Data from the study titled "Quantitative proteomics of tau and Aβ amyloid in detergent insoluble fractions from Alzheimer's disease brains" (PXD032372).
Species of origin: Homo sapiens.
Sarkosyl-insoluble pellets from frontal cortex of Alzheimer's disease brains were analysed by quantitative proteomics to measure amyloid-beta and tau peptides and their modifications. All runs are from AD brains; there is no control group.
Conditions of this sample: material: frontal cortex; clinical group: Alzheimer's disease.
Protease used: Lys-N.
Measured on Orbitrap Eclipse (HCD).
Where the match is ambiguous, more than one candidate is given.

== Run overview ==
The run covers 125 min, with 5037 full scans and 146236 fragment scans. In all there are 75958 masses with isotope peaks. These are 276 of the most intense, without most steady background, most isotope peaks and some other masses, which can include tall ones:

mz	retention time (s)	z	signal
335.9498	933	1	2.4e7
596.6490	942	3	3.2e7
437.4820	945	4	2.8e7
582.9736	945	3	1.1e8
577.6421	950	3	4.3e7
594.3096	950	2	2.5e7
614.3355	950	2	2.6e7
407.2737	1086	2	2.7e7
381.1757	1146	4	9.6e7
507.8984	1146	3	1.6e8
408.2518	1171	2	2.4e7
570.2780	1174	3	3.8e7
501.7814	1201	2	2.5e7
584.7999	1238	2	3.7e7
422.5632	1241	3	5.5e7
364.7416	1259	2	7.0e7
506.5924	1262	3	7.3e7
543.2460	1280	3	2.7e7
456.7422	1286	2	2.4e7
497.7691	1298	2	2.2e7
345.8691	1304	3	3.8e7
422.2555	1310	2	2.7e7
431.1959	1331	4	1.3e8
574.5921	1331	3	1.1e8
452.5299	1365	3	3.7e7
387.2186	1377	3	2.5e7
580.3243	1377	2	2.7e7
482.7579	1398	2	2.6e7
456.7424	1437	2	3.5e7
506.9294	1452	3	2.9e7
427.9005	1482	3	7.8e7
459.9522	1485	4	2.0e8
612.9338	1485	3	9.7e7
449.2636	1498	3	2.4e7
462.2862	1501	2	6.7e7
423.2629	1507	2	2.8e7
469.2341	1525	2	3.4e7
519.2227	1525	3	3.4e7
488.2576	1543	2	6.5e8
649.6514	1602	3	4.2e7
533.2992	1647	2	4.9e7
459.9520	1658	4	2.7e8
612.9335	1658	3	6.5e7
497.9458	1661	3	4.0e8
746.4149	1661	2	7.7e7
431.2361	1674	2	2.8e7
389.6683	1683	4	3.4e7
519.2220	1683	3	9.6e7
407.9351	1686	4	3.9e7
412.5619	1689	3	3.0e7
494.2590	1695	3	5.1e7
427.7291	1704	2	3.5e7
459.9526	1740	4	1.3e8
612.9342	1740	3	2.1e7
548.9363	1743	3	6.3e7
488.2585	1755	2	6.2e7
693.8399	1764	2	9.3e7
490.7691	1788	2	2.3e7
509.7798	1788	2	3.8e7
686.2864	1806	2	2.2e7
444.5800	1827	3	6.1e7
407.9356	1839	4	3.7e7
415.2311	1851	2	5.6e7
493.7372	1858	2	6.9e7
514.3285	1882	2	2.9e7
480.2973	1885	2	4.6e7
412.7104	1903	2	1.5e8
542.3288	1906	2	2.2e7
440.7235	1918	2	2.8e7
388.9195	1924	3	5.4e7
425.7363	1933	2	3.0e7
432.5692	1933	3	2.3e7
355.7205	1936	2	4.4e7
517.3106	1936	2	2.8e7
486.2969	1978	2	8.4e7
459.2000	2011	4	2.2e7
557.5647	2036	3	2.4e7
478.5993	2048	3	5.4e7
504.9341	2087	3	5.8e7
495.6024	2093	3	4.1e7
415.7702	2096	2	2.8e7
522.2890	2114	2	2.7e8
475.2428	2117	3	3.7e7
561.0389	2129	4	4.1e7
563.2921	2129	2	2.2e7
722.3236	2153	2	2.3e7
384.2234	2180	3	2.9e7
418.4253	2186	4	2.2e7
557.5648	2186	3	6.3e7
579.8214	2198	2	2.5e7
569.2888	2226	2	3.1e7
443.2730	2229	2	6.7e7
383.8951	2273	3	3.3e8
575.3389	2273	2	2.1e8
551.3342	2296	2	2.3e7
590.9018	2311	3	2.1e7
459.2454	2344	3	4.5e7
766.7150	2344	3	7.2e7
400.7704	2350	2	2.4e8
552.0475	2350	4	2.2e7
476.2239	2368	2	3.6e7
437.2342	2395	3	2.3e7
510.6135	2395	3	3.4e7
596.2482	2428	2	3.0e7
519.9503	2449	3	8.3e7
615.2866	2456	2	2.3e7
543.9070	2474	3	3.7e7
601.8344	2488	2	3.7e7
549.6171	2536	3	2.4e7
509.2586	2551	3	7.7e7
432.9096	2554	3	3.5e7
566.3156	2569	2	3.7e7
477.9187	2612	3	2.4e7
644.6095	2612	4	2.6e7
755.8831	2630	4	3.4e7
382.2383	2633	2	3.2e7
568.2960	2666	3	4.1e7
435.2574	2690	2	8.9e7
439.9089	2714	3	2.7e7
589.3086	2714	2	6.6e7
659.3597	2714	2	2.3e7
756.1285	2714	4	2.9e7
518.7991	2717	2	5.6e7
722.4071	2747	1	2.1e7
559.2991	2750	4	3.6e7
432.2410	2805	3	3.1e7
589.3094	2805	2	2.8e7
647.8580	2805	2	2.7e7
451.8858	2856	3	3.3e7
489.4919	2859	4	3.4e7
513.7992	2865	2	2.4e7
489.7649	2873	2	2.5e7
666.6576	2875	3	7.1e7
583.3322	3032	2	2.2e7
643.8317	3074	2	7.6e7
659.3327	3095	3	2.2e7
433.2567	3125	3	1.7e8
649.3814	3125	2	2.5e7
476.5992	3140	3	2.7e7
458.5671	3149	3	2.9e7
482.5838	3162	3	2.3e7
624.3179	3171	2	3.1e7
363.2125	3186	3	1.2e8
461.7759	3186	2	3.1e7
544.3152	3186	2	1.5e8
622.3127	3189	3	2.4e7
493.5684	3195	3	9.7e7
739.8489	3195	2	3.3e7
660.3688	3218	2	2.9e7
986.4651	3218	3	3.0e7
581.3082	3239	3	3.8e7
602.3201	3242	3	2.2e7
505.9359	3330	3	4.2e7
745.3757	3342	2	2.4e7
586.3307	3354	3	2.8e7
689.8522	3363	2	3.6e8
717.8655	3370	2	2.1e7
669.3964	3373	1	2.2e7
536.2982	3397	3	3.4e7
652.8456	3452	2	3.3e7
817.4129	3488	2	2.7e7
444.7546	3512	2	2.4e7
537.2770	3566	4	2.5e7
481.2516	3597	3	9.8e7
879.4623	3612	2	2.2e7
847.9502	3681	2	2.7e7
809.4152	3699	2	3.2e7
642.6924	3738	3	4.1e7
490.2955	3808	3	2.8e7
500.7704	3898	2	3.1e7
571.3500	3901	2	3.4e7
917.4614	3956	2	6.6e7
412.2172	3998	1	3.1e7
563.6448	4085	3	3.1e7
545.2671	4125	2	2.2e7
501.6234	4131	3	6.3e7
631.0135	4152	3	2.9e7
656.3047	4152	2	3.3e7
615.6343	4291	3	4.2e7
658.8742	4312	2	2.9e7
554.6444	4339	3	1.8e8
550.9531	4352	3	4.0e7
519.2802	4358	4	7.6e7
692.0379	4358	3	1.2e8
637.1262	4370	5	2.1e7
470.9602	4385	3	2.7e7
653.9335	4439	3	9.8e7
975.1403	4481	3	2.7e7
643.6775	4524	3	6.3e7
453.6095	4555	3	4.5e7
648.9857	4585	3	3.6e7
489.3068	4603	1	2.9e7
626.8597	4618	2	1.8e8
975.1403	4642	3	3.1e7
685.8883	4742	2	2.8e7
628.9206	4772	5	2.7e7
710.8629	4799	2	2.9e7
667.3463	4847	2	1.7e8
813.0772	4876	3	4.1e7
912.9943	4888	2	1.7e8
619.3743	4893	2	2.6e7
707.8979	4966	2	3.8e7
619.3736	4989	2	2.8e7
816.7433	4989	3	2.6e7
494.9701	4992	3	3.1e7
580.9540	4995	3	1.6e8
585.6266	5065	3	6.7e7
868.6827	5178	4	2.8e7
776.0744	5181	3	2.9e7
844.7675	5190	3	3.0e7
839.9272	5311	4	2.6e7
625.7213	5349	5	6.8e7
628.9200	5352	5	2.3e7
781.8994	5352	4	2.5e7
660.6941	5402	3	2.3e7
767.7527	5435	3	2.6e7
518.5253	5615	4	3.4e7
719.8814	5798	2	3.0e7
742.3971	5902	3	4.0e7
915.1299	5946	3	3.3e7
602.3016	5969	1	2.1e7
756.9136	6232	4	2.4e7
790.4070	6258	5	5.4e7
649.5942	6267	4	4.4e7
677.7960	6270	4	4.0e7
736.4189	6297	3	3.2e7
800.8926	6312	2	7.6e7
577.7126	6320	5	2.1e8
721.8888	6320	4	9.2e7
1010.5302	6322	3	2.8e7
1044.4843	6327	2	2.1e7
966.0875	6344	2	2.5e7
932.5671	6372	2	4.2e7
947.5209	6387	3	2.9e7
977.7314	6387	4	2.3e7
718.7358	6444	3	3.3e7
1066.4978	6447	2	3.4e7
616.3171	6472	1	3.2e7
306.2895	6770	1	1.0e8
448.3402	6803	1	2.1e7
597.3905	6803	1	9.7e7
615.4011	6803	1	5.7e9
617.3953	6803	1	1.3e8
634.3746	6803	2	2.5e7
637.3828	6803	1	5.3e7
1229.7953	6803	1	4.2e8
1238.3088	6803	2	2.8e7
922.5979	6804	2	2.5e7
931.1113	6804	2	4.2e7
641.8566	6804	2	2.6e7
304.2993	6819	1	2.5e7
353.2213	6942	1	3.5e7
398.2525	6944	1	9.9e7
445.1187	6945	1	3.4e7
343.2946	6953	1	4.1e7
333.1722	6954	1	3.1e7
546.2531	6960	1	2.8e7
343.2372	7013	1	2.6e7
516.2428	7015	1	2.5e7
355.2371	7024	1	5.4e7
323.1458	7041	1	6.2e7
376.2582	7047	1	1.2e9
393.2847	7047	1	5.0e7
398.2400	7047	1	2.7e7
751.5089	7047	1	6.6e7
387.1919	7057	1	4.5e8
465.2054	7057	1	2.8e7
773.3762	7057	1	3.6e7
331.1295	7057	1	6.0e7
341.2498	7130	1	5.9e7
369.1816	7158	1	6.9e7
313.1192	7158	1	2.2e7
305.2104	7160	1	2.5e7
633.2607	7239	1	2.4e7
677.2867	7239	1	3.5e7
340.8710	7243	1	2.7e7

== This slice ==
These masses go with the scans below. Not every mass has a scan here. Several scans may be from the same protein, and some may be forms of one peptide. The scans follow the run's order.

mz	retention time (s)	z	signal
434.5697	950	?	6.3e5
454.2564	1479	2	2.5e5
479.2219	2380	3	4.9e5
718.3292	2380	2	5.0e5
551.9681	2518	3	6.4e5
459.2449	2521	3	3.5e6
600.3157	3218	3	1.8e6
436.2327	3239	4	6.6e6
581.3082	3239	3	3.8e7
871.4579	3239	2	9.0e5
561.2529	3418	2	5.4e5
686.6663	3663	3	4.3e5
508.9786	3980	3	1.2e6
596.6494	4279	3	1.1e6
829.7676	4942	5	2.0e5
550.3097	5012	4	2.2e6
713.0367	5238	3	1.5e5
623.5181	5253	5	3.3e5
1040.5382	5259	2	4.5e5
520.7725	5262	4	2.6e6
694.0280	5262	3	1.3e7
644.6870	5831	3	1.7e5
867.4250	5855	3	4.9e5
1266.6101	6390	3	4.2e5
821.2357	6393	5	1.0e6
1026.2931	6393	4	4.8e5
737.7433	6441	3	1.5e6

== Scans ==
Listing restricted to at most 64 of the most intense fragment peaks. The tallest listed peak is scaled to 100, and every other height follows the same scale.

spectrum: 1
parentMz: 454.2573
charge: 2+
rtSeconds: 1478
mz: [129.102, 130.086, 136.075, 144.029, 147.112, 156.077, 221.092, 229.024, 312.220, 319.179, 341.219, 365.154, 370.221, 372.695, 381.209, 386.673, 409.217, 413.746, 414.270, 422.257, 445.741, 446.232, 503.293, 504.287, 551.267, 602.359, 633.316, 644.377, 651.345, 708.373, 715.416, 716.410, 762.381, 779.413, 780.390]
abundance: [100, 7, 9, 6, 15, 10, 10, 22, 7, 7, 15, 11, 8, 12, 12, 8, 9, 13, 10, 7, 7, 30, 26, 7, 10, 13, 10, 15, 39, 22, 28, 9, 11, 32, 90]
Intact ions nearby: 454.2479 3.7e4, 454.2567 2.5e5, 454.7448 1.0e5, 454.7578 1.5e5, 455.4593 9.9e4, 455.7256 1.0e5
Potential peptides:
1. KAFM[Oxidation]GPLK: 95%
Protein: Large ribosomal subunit protein uL3 (RPL3, P39023)
What each peak is: 129.102 = y1-H2O, 779.413 = y7, 715.416 = y7-CH4SO, 708.373 = y6, 147.112 = y1, 644.377 = y6-CH4SO, 372.695 = b7-NH3++, 381.209 = b7++, 762.381 = y7-NH3, 551.267 = b5, 414.270 = y4, 130.086 = y1-NH3, 422.257 = p-CH4SO++, 445.741 = p-NH3++

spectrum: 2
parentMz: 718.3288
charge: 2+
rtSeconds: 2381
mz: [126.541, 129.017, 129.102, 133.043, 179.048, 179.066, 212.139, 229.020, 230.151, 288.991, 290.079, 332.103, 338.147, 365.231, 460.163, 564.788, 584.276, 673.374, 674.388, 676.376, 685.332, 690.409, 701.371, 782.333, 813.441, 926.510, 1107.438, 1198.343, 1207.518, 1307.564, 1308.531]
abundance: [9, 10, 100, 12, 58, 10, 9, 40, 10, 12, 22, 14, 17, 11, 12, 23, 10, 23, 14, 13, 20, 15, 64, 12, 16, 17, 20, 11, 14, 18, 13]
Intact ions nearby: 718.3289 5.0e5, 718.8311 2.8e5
Potential peptides:
1. KTVFAEHISDEC[Carbamidomethyl]: 99%
Protein: Large ribosomal subunit protein uL3 (RPL3, P39023)
What each peak is: 179.048 = y1, 564.788 = b10++, 290.079 = y2-H2O, 1107.438 = y9, 1307.564 = y11, 338.147 = int AEH, 926.510 = b8, 813.441 = b7, 676.376 = b6, 133.043 = imm(C(cam)), 230.151 = b2, 212.139 = b2-H2O

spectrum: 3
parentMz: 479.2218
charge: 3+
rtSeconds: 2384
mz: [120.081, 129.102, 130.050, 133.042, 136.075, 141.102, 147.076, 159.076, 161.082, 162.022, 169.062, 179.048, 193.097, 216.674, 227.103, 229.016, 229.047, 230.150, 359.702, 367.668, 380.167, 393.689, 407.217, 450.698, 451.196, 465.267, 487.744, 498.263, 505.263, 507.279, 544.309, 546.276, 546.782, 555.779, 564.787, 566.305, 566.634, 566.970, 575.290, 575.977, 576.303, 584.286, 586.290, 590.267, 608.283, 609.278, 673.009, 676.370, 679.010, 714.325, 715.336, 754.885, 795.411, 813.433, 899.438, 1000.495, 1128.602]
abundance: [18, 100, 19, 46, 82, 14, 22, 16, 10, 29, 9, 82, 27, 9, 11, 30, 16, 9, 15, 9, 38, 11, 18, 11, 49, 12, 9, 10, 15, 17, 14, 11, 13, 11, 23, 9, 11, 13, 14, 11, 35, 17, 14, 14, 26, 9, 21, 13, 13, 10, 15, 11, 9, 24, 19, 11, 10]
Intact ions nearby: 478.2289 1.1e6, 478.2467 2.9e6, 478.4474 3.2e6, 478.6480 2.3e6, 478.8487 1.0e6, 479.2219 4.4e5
Same neutral mass as scan 2, at another charge and at about the same time. Recurring here: scan 2's b2, b6, b7, b10++ and y1.
Potential peptides:
1. KTVFAEHISDEC[Carbamidomethyl]: 99%
Protein: Large ribosomal subunit protein uL3 (RPL3, P39023)
What each peak is: 179.048 = y1, 133.042 = imm(C(cam)), 813.433 = b7, 564.787 = b10++, 120.081 = imm(F), 407.217 = b7++, 507.279 = b9++, 676.370 = b6, 555.779 = b10-H2O++, 498.263 = b9-H2O++, 795.411 = b7-H2O, 230.150 = b2

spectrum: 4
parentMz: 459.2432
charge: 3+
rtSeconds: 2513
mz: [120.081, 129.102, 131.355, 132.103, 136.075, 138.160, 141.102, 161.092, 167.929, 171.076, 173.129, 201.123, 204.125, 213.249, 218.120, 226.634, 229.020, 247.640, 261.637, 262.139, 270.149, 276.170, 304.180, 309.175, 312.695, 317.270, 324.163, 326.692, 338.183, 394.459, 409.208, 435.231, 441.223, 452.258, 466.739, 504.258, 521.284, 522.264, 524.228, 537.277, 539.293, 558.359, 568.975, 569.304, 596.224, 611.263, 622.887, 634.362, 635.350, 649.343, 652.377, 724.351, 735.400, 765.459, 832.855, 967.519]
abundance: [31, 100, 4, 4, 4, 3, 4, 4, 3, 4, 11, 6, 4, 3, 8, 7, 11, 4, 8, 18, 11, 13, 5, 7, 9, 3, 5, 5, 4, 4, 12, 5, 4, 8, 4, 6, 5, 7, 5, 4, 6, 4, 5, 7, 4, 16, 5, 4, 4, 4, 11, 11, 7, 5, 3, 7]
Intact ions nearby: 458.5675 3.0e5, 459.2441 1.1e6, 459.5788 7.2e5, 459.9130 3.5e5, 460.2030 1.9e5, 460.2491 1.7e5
Potential peptides:
1. KSVHSLISDFKD: 99%
Protein: Syntaxin-binding protein 1 (STXBP1, P61764)
What each peak is: 120.081 = imm(F), 262.139 = y2, 611.263 = y5, 276.170 = int FK, 409.208 = y3, 724.351 = y6, 270.149 = b5++, 173.129 = int SL-CO, 652.377 = b6, 452.258 = b4, 218.120 = b4-NH3++, 261.637 = b5-NH3++, 226.634 = b4++, 522.264 = b5-NH3, 967.519 = b9, 539.293 = b5, 201.123 = int SL, 521.284 = b5-H2O, 765.459 = b7, 326.692 = b6++, 435.231 = b4-NH3, 635.350 = b6-NH3, 634.362 = b6-H2O, 338.183 = int HSL

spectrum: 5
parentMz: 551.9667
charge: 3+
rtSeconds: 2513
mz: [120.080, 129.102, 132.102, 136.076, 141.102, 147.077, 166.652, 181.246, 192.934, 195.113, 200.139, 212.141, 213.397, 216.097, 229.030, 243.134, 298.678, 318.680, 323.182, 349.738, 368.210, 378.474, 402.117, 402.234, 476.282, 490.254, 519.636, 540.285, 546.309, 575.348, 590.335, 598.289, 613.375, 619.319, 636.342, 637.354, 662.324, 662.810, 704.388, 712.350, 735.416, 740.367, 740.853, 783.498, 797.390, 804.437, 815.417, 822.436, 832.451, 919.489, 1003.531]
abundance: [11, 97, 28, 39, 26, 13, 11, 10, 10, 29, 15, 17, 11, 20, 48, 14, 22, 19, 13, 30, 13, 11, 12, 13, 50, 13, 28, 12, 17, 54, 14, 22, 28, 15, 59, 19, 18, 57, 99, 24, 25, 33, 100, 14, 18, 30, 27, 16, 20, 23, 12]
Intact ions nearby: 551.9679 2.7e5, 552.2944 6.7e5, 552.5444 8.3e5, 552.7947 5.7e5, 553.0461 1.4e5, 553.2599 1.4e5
Potential peptides:
1. KH[Carbamidomethyl]IAEVSQEVTRSL: 60%
2. [Carbamidomethyl]-KHIAEVSQEVTRSL: 10%
3. other: 30%
Protein: Syntaxin-binding protein 1 (STXBP1, P61764), if the peptide is right
What each peak is (first sequence): 704.388 = y6, 636.342 = b5, 575.348 = y5, 476.282 = y4, 804.437 = b7-H2O, 132.102 = y1, 815.417 = y7-NH3, 735.416 = b6, 919.489 = y8, 832.451 = y7, 318.680 = b5++, 822.436 = b7, 619.319 = b5-NH3, 323.182 = b2, 368.210 = b6++, 540.285 = b9++

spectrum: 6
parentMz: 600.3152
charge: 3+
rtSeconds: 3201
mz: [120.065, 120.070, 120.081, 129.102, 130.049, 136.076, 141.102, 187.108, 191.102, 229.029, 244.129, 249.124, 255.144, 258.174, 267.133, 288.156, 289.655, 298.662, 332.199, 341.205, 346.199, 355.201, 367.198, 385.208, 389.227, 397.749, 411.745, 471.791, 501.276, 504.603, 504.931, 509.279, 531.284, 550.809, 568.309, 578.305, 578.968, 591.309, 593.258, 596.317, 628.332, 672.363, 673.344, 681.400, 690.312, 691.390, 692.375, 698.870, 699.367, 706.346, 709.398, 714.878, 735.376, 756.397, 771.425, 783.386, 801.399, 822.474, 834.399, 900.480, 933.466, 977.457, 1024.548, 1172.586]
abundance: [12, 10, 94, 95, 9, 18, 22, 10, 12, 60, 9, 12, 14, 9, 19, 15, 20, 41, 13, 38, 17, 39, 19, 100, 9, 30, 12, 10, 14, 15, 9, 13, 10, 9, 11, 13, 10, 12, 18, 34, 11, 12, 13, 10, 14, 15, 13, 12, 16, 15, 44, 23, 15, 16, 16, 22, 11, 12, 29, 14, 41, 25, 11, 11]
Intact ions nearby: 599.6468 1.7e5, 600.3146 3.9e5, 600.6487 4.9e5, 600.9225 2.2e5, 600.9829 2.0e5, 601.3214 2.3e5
Potential peptides:
1. KSVH[Carbamidomethyl]SLISDFKDPPTA: 65%
2. [Carbamidomethyl]-KSVHSLISDFKDPPTA: 5%
3. other: 30%
Protein: Syntaxin-binding protein 1 (STXBP1, P61764), if the peptide is right
What each peak is (first sequence): 385.208 = y4, 120.081 = imm(F), 709.398 = b6, 298.662 = b5++, 355.201 = b6++, 596.317 = b5, 977.457 = y9, 289.655 = b5-H2O++, 367.198 = y4-H2O, 346.199 = b6-H2O++, 699.367 = b12-NH3++, 756.397 = b13++, 691.390 = b6-H2O, 288.156 = y3, 255.144 = b4++, 578.305 = b5-H2O, 692.375 = b6-NH3, 509.279 = b4, 411.745 = b7++, 698.870 = b12-H2O++, 822.474 = b7, 191.102 = y2, 1024.548 = b9, 628.332 = y6, 681.400 = a6, 187.108 = int SV, 244.129 = int KD

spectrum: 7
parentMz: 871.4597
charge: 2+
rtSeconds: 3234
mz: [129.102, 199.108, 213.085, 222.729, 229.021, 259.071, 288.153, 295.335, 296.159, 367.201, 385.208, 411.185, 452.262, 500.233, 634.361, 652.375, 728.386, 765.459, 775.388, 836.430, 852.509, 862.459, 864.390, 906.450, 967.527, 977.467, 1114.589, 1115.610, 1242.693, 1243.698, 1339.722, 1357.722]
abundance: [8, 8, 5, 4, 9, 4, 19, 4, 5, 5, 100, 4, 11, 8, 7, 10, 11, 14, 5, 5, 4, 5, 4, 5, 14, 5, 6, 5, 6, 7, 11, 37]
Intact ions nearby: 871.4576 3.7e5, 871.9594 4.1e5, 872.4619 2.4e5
Relative to scan 4, this peptide measures about 366.20 Da heavier. The peaks in common include that scan's b4, b6, b7 and b9. Shifted by that mass: scan 4's y3 to 775.388 (y7 here), y5 to 977.467 (y9 here).
Potential peptides:
1. KSVHSLISDFKDPPTA: 99%
Protein: Syntaxin-binding protein 1 (STXBP1, P61764)
What each peak is: 385.208 = y4, 1357.722 = b12, 288.153 = y3, 967.527 = b9, 765.459 = b7, 452.262 = b4, 1339.722 = b12-H2O, 652.375 = b6, 500.233 = y5, 199.108 = b2-NH3, 634.361 = b6-H2O, 1243.698 = b11 isotope, 1242.693 = b11, 1114.589 = b10, 775.388 = y7, 977.467 = y9, 213.085 = int DP, 862.459 = p-H2O++, 296.159 = int PPT, 367.201 = y4-H2O, 852.509 = b8, 411.185 = int DPPT

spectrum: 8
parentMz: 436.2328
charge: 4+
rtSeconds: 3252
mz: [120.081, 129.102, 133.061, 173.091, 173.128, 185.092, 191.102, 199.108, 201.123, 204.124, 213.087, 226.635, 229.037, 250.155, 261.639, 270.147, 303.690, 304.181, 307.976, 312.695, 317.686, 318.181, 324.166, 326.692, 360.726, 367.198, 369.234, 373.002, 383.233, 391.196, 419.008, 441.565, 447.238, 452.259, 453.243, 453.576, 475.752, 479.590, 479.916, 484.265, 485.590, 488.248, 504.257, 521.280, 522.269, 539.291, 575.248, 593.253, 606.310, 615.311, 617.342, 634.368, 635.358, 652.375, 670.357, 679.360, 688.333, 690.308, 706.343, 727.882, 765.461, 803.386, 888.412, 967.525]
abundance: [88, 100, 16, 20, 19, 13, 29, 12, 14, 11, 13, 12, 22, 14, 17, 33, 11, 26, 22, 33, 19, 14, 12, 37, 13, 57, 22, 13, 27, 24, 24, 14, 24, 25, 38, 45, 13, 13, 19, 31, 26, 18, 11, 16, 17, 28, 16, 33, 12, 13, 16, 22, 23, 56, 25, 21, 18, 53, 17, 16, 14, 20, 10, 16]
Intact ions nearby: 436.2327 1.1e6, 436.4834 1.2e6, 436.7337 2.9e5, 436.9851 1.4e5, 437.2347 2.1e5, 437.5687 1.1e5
Same neutral mass as scan 7, at another charge and at about the same time. Shared peaks include scan 7's b4, b6, b7 and b9.
Potential peptides:
1. KSVHSLISDFKDPPTA: 99%
Protein: Syntaxin-binding protein 1 (STXBP1, P61764)
What each peak is: 120.081 = imm(F), 367.198 = y4-H2O, 652.375 = b6, 453.576 = b12+++ isotope, 453.243 = b12+++, 326.692 = b6++, 270.147 = b5++, 484.265 = b9++, 191.102 = y2, 539.291 = b5, 383.233 = b7++, 485.590 = b13+++, 452.259 = b4, 670.357 = b12-H2O++, 391.196 = int DFK, 635.358 = b6-NH3, 634.368 = b6-H2O, 679.360 = b12++, 173.091 = y2-H2O, 173.128 = int SL-CO, 317.686 = b6-H2O++, 488.248 = int FKDP, 522.269 = b5-NH3, 261.639 = b5-NH3++, 967.525 = b9, 521.280 = b5-H2O, 727.882 = b13++, 765.461 = b7, 201.123 = int SL, 318.181 = b6-NH3++, 213.087 = int DP, 475.752 = b9-NH3++, 185.092 = int DP-CO, 199.108 = b2-NH3, 324.166 = int SVH, 226.635 = b4++

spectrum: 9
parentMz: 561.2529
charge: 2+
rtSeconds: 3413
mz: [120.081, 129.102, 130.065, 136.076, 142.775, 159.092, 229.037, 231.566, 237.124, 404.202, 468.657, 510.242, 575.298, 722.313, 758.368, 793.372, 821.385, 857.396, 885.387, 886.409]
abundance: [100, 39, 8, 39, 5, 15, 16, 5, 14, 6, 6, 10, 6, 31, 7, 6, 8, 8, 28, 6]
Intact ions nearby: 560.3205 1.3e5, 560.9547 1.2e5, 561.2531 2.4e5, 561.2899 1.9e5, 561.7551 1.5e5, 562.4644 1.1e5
Potential peptides:
1. KAM[Oxidation]YPDYFA: 90%
Protein: NADH dehydrogenase [ubiquinone] 1 beta subcomplex subunit 9 (NDUFB9, Q9Y6M9)
What each peak is: 120.081 = imm(F), 136.076 = imm(Y), 722.313 = b6, 885.387 = b7, 237.124 = y2, 510.242 = b4, 821.385 = b7-CH4SO

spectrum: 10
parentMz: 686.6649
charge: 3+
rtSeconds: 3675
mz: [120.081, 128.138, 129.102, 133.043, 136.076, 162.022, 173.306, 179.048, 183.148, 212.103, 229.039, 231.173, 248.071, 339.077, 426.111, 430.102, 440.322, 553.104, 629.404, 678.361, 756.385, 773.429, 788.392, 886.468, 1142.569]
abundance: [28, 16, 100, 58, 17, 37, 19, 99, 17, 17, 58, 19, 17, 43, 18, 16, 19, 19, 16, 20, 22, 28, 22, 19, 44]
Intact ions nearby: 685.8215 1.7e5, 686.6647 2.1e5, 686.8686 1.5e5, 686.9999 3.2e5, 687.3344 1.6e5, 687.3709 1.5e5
Potential peptides:
1. KVLVVDQLSM[Oxidation]RM[Oxidation]LSSC[Carbamidomethyl]C[Carbamidomethyl]: 90%
Protein: Syntaxin-binding protein 1 (STXBP1, P61764)
What each peak is: 179.048 = y1, 133.043 = imm(C(cam)), 339.077 = y2, 773.429 = b13++, 440.322 = b4, 426.111 = y3

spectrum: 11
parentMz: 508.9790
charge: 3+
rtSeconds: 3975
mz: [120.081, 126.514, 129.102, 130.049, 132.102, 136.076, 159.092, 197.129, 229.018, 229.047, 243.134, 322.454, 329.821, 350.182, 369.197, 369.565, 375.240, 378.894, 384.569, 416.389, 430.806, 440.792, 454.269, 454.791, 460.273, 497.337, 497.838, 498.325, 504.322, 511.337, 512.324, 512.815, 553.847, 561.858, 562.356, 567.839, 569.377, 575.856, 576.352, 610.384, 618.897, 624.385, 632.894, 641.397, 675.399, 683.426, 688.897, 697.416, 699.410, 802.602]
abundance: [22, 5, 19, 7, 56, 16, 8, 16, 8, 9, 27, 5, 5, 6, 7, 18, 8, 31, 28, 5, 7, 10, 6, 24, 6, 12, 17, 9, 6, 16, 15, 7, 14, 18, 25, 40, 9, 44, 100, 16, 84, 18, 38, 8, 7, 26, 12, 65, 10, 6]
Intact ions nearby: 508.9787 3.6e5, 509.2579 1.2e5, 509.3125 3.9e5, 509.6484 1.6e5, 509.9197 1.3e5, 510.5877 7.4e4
Potential peptides:
1. KDIRIRQLQLEL: 90%
Protein: Coronin-2B (CORO2B, Q9UQ03)
What each peak is: 576.352 = b9++, 697.416 = b11++, 132.102 = y1, 575.856 = y9-H2O++, 567.839 = b9-NH3++, 632.894 = b10++, 243.134 = y2-H2O, 624.385 = b10-NH3++, 511.337 = int IRQL, 512.324 = b8++, 688.897 = b11-NH3++, 641.397 = y10++

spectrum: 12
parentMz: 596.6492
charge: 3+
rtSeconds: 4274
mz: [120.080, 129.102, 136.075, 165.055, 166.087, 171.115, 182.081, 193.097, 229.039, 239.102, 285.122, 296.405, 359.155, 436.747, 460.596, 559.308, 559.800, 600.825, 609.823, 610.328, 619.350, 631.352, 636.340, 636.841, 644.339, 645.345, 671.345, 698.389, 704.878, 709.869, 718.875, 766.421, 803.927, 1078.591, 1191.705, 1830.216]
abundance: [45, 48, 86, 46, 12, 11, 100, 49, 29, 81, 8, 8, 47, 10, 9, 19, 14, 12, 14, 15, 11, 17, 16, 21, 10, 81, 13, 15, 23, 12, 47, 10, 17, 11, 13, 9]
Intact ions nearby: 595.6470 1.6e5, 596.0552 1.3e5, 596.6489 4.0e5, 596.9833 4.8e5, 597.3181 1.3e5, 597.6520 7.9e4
Potential peptides:
1. KDDPSKPVHLTAFLGY: 99%
Protein: Large ribosomal subunit protein uL3 (RPL3, P39023)
What each peak is: 182.081 = y1, 136.075 = imm(Y), 645.345 = b12++, 239.102 = y2, 718.875 = b13++, 359.155 = b3, 120.080 = imm(F), 636.841 = b12-NH3++, 559.308 = b10++, 803.927 = b15++, 636.340 = b12-H2O++, 610.328 = b11++ isotope, 609.823 = b11++, 671.345 = b6, 600.825 = b11-H2O++, 709.869 = b13-H2O++, 619.350 = int PVHLTA, 766.421 = y7-H2O

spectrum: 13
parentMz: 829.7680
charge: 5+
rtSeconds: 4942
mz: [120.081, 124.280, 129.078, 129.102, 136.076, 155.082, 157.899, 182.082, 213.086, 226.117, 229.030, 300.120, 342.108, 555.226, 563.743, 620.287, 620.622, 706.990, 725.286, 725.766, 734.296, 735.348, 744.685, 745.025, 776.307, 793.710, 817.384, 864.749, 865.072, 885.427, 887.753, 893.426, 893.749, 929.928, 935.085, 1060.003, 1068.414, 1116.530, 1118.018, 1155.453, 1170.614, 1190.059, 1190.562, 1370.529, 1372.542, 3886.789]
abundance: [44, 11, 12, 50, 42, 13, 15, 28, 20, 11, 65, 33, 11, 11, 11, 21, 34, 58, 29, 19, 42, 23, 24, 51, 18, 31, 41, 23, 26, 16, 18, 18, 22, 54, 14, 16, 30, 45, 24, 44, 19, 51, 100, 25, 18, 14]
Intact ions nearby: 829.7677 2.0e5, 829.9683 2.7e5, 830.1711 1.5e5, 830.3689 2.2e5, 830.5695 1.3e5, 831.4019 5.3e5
Potential peptides:
1. KEAEEEFWYRQHPQPYIFPDSPGGTSYERYDC[Carbamidomethyl]Y: 90%
Protein: NADH dehydrogenase [ubiquinone] 1 beta subcomplex subunit 9 (NDUFB9, Q9Y6M9)
What each peak is: 1190.562 = b18++ isotope, 706.990 = b16+++, 929.928 = b14++, 1190.059 = b18++, 745.025 = b17+++ isotope, 1116.530 = b17++, 1155.453 = y8, 120.081 = imm(F), 136.076 = imm(Y), 734.296 = y12++, 817.384 = b12++, 620.622 = b14+++ isotope, 300.120 = int PDS, 793.710 = b18+++, 1068.414 = y7, 725.286 = y12-H2O++, 182.082 = y1, 1370.529 = y11, 744.685 = b17+++, 620.287 = b14+++, 213.086 = int PD, 776.307 = y5, 893.426 = b21+++, 1060.003 = b16++, 155.082 = int PG, 226.117 = int PQ, 342.108 = y2

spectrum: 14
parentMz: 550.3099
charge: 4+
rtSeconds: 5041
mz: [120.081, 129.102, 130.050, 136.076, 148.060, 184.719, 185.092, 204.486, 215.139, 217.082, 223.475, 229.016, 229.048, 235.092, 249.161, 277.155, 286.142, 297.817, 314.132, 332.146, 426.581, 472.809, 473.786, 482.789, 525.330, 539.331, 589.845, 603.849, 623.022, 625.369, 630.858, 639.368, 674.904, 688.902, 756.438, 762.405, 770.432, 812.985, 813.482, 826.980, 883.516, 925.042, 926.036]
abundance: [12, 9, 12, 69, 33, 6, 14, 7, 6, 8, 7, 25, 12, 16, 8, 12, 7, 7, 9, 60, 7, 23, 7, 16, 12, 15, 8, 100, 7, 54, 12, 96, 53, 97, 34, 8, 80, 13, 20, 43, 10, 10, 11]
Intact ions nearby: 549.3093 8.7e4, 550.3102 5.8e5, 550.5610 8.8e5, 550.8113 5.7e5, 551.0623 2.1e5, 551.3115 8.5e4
Potential peptides:
1. KRREPLPSLEAVYLITPSE: 99%
Protein: Syntaxin-binding protein 1 (STXBP1, P61764)
What each peak is: 603.849 = b10++, 688.902 = b12++, 639.368 = b11++, 770.432 = b13++, 136.076 = imm(Y), 332.146 = y3, 826.980 = b14++, 148.060 = y1, 482.789 = b8++, 235.092 = y2, 539.331 = b9++, 185.092 = int PS, 630.858 = b11-NH3++, 277.155 = int YL, 130.050 = y1-H2O, 925.042 = b16-H2O++, 883.516 = b15++, 314.132 = y3-H2O, 217.082 = y2-H2O, 249.161 = int YL-CO, 623.022 = b16+++, 426.581 = b11+++, 473.786 = b8-H2O++, 215.139 = int IT

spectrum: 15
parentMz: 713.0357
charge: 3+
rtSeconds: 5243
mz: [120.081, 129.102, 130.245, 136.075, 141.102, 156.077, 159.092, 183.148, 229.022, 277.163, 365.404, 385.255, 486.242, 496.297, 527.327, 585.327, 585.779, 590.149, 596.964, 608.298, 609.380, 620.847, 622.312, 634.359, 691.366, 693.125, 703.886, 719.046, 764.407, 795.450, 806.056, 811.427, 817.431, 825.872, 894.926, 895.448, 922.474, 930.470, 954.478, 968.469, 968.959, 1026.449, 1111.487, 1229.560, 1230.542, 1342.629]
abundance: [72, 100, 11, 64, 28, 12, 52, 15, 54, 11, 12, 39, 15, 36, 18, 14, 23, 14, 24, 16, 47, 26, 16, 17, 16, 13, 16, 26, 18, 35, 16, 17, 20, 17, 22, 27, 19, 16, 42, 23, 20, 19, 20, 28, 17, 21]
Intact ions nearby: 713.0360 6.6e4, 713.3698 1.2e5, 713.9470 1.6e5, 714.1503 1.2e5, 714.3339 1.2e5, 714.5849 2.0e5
Potential peptides:
1. KEVLLDEDDD[Carbamidomethyl]LWIALRH: 5%
2. KE[Carbamidomethyl]VLLDEDDDLWIALRH: 5%
3. KEVLLDED[Carbamidomethyl]DDLWIALRH: 5%
4. KEVLLDEDD[Carbamidomethyl]DLWIALRH: 5%
5. other: 80%
Protein: Syntaxin-binding protein 1 (STXBP1, P61764), if the peptide is right
What each peak is (first sequence): 159.092 = imm(W), 609.380 = y5, 496.297 = y4, 795.450 = y6, 1229.560 = b10, 1342.629 = b11, 156.077 = y1

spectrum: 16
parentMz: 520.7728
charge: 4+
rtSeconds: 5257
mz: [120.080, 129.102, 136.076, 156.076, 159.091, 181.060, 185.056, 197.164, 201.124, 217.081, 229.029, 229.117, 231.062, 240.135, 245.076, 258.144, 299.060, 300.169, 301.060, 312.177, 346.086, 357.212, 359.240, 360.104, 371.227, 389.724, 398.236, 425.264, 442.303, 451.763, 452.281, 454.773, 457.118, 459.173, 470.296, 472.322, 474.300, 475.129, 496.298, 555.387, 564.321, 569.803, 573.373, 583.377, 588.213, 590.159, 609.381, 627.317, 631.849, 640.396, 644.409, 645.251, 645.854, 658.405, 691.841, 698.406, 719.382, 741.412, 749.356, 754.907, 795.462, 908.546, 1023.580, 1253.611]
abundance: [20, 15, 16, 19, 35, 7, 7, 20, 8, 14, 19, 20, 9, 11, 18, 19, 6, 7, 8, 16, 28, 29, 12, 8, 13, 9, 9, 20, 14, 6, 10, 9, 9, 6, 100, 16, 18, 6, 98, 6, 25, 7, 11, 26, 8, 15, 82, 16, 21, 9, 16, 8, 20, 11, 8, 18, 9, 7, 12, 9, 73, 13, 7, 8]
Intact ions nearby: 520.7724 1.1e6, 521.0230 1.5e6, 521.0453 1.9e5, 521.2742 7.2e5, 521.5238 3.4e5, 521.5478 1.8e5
Potential peptides:
1. KEVLLDEDDDLWIALRH: 99%
Protein: Syntaxin-binding protein 1 (STXBP1, P61764)
What each peak is: 470.296 = b4, 496.298 = y4, 609.381 = y5, 795.462 = y6, 159.091 = imm(W), 357.212 = b3, 346.086 = int DDD, 583.377 = b5, 425.264 = y3, 229.117 = int EV, 156.076 = y1, 258.144 = b2, 698.406 = b6, 245.076 = int DE, 312.177 = y2, 627.317 = y10++, 217.081 = int DE-CO, 442.303 = a4, 908.546 = y7, 749.356 = y12++, 240.135 = b2-H2O, 452.281 = b4-H2O, 389.724 = y6-NH3++, 454.773 = y7++, 398.236 = y6++, 231.062 = int DD, 1253.611 = y10, 691.841 = y11++, 360.104 = int DED, 201.124 = int EV-CO, 300.169 = int LW, 1023.580 = y8, 569.803 = y9++, 555.387 = a5, 459.173 = int DDDL, 475.129 = int DEDD

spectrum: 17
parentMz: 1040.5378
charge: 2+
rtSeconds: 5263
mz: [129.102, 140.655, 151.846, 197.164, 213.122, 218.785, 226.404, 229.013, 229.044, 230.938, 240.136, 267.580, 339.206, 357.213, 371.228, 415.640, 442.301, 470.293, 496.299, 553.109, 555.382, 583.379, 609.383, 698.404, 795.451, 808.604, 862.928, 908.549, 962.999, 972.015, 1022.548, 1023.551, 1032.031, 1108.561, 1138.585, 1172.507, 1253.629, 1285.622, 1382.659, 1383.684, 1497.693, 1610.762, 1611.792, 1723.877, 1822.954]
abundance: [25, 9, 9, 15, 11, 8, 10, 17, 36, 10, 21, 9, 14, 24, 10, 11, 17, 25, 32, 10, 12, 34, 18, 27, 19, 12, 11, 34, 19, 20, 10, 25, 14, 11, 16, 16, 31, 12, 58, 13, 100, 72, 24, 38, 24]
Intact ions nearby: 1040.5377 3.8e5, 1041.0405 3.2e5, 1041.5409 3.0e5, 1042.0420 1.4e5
The same neutral mass as scan 16, in a different charge state and at about the same time. The peaks in common include scan 16's b4, b5, b6, y4, y5, y6, y7 and y10.
Potential peptides:
1. KEVLLDEDDDLWIALRH: 99%
Protein: Syntaxin-binding protein 1 (STXBP1, P61764)
What each peak is: 1497.693 = y12, 1610.762 = y13, 1382.659 = y11, 1723.877 = y14, 908.549 = y7, 583.379 = b5, 496.299 = y4, 1253.629 = y10, 698.404 = b6, 470.293 = b4, 357.213 = b3, 1822.954 = y15, 240.136 = b2-H2O, 795.451 = y6, 962.999 = b16++, 609.383 = y5, 442.301 = a4, 1138.585 = y9, 1032.031 = p-NH3++, 339.206 = b3-H2O, 555.382 = a5, 1285.622 = b11

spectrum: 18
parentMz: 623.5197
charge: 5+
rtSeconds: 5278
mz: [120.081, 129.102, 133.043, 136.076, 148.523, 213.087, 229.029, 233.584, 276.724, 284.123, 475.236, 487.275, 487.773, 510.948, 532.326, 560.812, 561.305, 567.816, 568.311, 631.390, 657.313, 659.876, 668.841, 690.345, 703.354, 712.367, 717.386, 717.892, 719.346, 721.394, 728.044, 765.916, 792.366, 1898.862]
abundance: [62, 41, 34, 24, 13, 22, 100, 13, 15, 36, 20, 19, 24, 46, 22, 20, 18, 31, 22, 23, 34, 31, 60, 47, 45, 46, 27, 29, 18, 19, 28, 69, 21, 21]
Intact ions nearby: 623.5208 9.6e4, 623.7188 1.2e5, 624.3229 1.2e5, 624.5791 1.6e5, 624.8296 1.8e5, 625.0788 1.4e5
Potential peptides:
1. KYRAAHVFFTDSC[Carbamidomethyl]PDALFNELVKSRAA: 90%
Protein: Syntaxin-binding protein 1 (STXBP1, P61764)
What each peak is: 765.916 = y14++, 120.081 = imm(F), 668.841 = b11++, 510.948 = y14+++, 712.367 = b12++, 703.354 = b12-H2O++, 284.123 = int PDA, 133.043 = imm(C(cam)), 567.816 = y10++, 659.876 = y12++, 717.892 = y13++ isotope, 717.386 = y13++, 136.076 = imm(Y), 631.390 = y6, 532.326 = y5, 213.087 = int PD, 792.366 = b13++, 560.812 = b9++, 475.236 = b12+++, 487.275 = b8++

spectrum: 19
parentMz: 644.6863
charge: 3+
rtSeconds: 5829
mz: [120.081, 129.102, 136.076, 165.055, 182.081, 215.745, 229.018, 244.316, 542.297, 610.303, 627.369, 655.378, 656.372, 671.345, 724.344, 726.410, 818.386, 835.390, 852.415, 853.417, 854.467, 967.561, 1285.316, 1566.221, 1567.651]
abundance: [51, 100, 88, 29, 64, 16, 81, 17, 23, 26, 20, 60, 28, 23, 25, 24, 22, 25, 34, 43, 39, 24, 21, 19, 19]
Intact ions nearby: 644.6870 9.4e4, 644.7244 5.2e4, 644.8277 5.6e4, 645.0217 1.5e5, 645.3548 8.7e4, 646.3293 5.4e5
Potential peptides:
1. KDNALLAQLIQDKLDAY: 99%
Protein: Syntaxin-binding protein 1 (STXBP1, P61764)
What each peak is: 136.076 = imm(Y), 182.081 = y1, 655.378 = b6, 854.467 = b8, 852.415 = y7, 835.390 = y7-NH3, 724.344 = y6, 726.410 = b7, 967.561 = b9, 542.297 = b5

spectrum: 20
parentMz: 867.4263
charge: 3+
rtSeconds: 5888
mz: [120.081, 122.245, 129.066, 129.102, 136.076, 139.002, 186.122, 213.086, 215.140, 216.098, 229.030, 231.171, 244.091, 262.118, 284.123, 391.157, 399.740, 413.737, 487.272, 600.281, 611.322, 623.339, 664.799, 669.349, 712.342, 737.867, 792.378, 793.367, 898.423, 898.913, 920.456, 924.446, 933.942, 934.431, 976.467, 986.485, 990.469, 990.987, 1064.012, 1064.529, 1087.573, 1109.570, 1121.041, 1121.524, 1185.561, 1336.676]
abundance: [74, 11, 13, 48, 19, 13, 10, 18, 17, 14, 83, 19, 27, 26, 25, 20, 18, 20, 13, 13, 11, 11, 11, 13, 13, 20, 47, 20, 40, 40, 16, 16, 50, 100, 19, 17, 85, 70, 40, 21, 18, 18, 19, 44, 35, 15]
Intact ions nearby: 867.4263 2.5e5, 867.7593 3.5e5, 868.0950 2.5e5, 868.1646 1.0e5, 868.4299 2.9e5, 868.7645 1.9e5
Potential peptides:
1. KYRAAHVFFTDSC[Carbamidomethyl]PDALFNELV: 99%
Protein: Syntaxin-binding protein 1 (STXBP1, P61764)
What each peak is: 990.469 = b17++, 120.081 = imm(F), 933.942 = b16++, 792.378 = b13++, 1064.012 = b18++, 898.423 = b15++, 1185.561 = b20++, 284.123 = int PDA, 413.737 = b7++, 136.076 = imm(Y), 231.171 = y2, 1121.041 = b19++, 920.456 = y8, 1336.676 = b11, 487.272 = b8++, 611.322 = b10++

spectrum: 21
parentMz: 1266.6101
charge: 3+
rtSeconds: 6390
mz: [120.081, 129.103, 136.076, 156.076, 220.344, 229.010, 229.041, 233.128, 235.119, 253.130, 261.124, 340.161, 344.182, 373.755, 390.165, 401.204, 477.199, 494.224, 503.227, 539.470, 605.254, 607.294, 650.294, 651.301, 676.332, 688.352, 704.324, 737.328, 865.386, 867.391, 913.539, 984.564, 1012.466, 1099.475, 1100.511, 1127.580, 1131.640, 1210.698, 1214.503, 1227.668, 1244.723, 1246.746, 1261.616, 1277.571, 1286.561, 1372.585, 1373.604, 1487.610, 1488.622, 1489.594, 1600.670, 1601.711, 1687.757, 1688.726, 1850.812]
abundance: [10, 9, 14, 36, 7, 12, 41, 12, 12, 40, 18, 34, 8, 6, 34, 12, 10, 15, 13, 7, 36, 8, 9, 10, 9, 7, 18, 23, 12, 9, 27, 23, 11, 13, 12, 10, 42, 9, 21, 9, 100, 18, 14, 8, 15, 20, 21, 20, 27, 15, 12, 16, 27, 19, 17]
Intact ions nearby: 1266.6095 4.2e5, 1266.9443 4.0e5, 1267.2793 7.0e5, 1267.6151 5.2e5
Potential peptides:
1. KTLTEINIAFLPYESQVYSLDSADSFQSFYSPH: 99%
Protein: Syntaxin-binding protein 1 (STXBP1, P61764)
What each peak is: 1244.723 = b11, 1131.640 = b10, 253.130 = y2, 156.076 = y1, 605.254 = int PYESQ, 340.161 = y3, 390.165 = int PYE, 1488.622 = y13 isotope, 913.539 = b8, 737.328 = y6, 984.564 = b9, 1214.503 = y10, 1372.585 = y12, 1487.610 = y13, 261.124 = int PY, 704.324 = int PYESQV, 1850.812 = y16, 136.076 = imm(Y), 503.227 = y4, 1099.475 = y9, 865.386 = y7, 235.119 = y2-H2O, 233.128 = int PY-CO, 1600.670 = y14, 1012.466 = y8, 120.081 = imm(F), 477.199 = int PYES, 650.294 = y5, 1277.571 = y22++, 344.182 = int LTE

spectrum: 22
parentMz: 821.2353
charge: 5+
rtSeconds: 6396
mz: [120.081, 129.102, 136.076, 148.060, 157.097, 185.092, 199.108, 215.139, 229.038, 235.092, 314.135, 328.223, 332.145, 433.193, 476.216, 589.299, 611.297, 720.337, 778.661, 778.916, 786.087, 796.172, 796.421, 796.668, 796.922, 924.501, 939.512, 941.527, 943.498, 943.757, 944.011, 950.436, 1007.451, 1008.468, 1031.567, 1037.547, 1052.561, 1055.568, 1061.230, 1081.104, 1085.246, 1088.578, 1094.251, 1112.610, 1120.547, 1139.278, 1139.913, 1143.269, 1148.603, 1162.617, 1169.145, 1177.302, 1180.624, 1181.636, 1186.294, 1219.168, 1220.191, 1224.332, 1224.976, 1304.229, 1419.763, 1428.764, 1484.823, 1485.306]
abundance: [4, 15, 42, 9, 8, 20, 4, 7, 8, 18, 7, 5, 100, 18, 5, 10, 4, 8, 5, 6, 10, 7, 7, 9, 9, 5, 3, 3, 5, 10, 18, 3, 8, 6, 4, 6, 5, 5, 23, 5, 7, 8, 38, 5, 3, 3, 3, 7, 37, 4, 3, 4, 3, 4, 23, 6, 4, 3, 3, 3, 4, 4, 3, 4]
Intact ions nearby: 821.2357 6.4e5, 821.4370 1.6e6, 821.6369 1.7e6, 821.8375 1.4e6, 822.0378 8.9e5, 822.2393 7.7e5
Compared with scan 14, the neutral mass is about 1903.93 Da heavier. Recurring here: that scan's y1, y2 and y3. Moved by the same mass, divided by the ion's charge: scan 14's b11+++ to 1061.230 (b28+++ here).
Potential peptides:
1. KMTDIMTEGITIVEDINKRREPLPSLEAVYLITPSE: 90%
Protein: Syntaxin-binding protein 1 (STXBP1, P61764)
What each peak is: 332.145 = y3, 136.076 = imm(Y), 1094.251 = b29+++, 1148.603 = b30+++, 1186.294 = b31+++, 1061.230 = b28+++, 185.092 = int PS, 433.193 = y4, 235.092 = y2, 589.299 = b5, 148.060 = y1, 1007.451 = b9, 157.097 = int PS-CO, 720.337 = b6, 215.139 = int IT, 314.135 = y3-H2O, 1037.547 = b27+++, 328.223 = int ITI, 476.216 = b4, 199.108 = int TP, 611.297 = b11++, 1120.547 = b10, 950.436 = b8

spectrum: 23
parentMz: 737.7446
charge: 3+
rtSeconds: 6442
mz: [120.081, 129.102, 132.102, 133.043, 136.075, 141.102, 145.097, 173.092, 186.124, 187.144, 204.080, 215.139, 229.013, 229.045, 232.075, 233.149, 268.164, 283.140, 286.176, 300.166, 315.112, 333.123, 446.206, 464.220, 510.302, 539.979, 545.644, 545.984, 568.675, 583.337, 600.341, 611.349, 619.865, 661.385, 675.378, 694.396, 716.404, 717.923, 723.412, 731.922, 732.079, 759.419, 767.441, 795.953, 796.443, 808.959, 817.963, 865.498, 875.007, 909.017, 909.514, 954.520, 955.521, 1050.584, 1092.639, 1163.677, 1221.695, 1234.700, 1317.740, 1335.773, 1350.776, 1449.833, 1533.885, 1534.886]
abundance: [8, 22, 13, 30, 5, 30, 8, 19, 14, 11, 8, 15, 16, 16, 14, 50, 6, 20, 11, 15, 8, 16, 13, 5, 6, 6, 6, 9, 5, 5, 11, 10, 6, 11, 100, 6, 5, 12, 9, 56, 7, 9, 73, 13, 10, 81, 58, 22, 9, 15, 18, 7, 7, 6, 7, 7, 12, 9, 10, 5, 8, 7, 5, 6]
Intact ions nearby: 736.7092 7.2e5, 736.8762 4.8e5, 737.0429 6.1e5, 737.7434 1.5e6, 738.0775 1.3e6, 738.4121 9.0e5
Potential peptides:
1. K[Carbamidomethyl]NPILERLAEQIATLC[Carbamidomethyl]ATL: 55%
2. [Carbamidomethyl]-KNPILERLAEQIATLC[Carbamidomethyl]ATL: 30%
3. other: 15%
Protein: Syntaxin-binding protein 1 (STXBP1, P61764)
What each peak is (first sequence): 675.378 = b11++, 808.959 = b14-H2O++, 767.441 = b13++, 817.963 = b14++, 731.922 = b12++, 233.149 = y2, 133.043 = imm(C(cam)), 865.498 = b15-H2O++, 283.140 = b2-NH3, 173.092 = int AT, 333.123 = int C[Carbamidomethyl]AT, 215.139 = y2-H2O, 300.166 = b2, 232.075 = int C[Carbamidomethyl]A, 446.206 = y4-H2O, 132.102 = y1, 1221.695 = b10, 286.176 = y3-H2O, 611.349 = b10++, 723.412 = b12-NH3++, 145.097 = int AT-CO, 204.080 = int C[Carbamidomethyl]A-CO, 315.112 = int C[Carbamidomethyl]AT-H2O, 954.520 = b16++, 510.302 = b4, 1534.886 = b13 isotope, 1533.885 = b13, 464.220 = y4

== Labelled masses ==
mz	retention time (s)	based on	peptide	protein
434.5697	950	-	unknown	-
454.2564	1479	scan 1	KAFM[Oxidation]GPLK	RPL3
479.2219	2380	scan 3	KTVFAEHISDEC[Carbamidomethyl]	RPL3
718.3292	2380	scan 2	KTVFAEHISDEC[Carbamidomethyl]	RPL3
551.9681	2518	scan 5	KH[Carbamidomethyl]IAEVSQEVTRSL (uncertain)	STXBP1, if the peptide is right
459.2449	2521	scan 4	KSVHSLISDFKD	STXBP1
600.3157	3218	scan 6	KSVH[Carbamidomethyl]SLISDFKDPPTA (uncertain)	STXBP1, if the peptide is right
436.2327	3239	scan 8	KSVHSLISDFKDPPTA	STXBP1
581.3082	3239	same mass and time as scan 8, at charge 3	KSVHSLISDFKDPPTA	STXBP1
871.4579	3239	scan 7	KSVHSLISDFKDPPTA	STXBP1
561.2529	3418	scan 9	KAM[Oxidation]YPDYFA	NDUFB9
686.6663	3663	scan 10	KVLVVDQLSM[Oxidation]RM[Oxidation]LSSC[Carbamidomethyl]C[Carbamidomethyl]	STXBP1
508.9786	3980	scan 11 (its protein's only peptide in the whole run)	KDIRIRQLQLEL	CORO2B (rests on one peptide)
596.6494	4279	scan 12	KDDPSKPVHLTAFLGY	RPL3
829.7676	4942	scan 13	KEAEEEFWYRQHPQPYIFPDSPGGTSYERYDC[Carbamidomethyl]Y	NDUFB9
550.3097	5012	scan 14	KRREPLPSLEAVYLITPSE	STXBP1
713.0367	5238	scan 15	KEVLLDEDDD[Carbamidomethyl]LWIALRH (only a guess)	STXBP1, if the peptide is right
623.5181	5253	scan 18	KYRAAHVFFTDSC[Carbamidomethyl]PDALFNELVKSRAA	STXBP1
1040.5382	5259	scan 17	KEVLLDEDDDLWIALRH	STXBP1
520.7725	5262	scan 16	KEVLLDEDDDLWIALRH	STXBP1
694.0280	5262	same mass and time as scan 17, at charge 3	KEVLLDEDDDLWIALRH	STXBP1
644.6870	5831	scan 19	KDNALLAQLIQDKLDAY	STXBP1
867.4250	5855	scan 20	KYRAAHVFFTDSC[Carbamidomethyl]PDALFNELV	STXBP1
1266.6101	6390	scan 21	KTLTEINIAFLPYESQVYSLDSADSFQSFYSPH	STXBP1
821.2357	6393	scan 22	KMTDIMTEGITIVEDINKRREPLPSLEAVYLITPSE	STXBP1
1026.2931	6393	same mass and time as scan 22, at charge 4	KMTDIMTEGITIVEDINKRREPLPSLEAVYLITPSE	STXBP1
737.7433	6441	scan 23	K[Carbamidomethyl]NPILERLAEQIATLC[Carbamidomethyl]ATL (site uncertain)	STXBP1

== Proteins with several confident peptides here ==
- Scans 1, 2, 3 and 12: 3 peptides of Large ribosomal subunit protein uL3 (RPL3, P39023). These scans cover residues 34-49, 103-114 and 386-393 of its 403 residues.
- Scans 4, 7, 8, 10, 14, 16, 17, 18, 19, 20, 21, 22 and 23: 11 peptides of Syntaxin-binding protein 1 (STXBP1, P61764). These scans cover residues 29-124, 128-160, 165-183, 196-212 and 277-293 of its 594 residues. Scans 5, 6 and 15 may belong here too.
- Scans 9 and 13: 2 peptides of NADH dehydrogenase [ubiquinone] 1 beta subcomplex subunit 9 (NDUFB9, Q9Y6M9). These scans cover residues 65-97 and 112-120 of its 179 residues.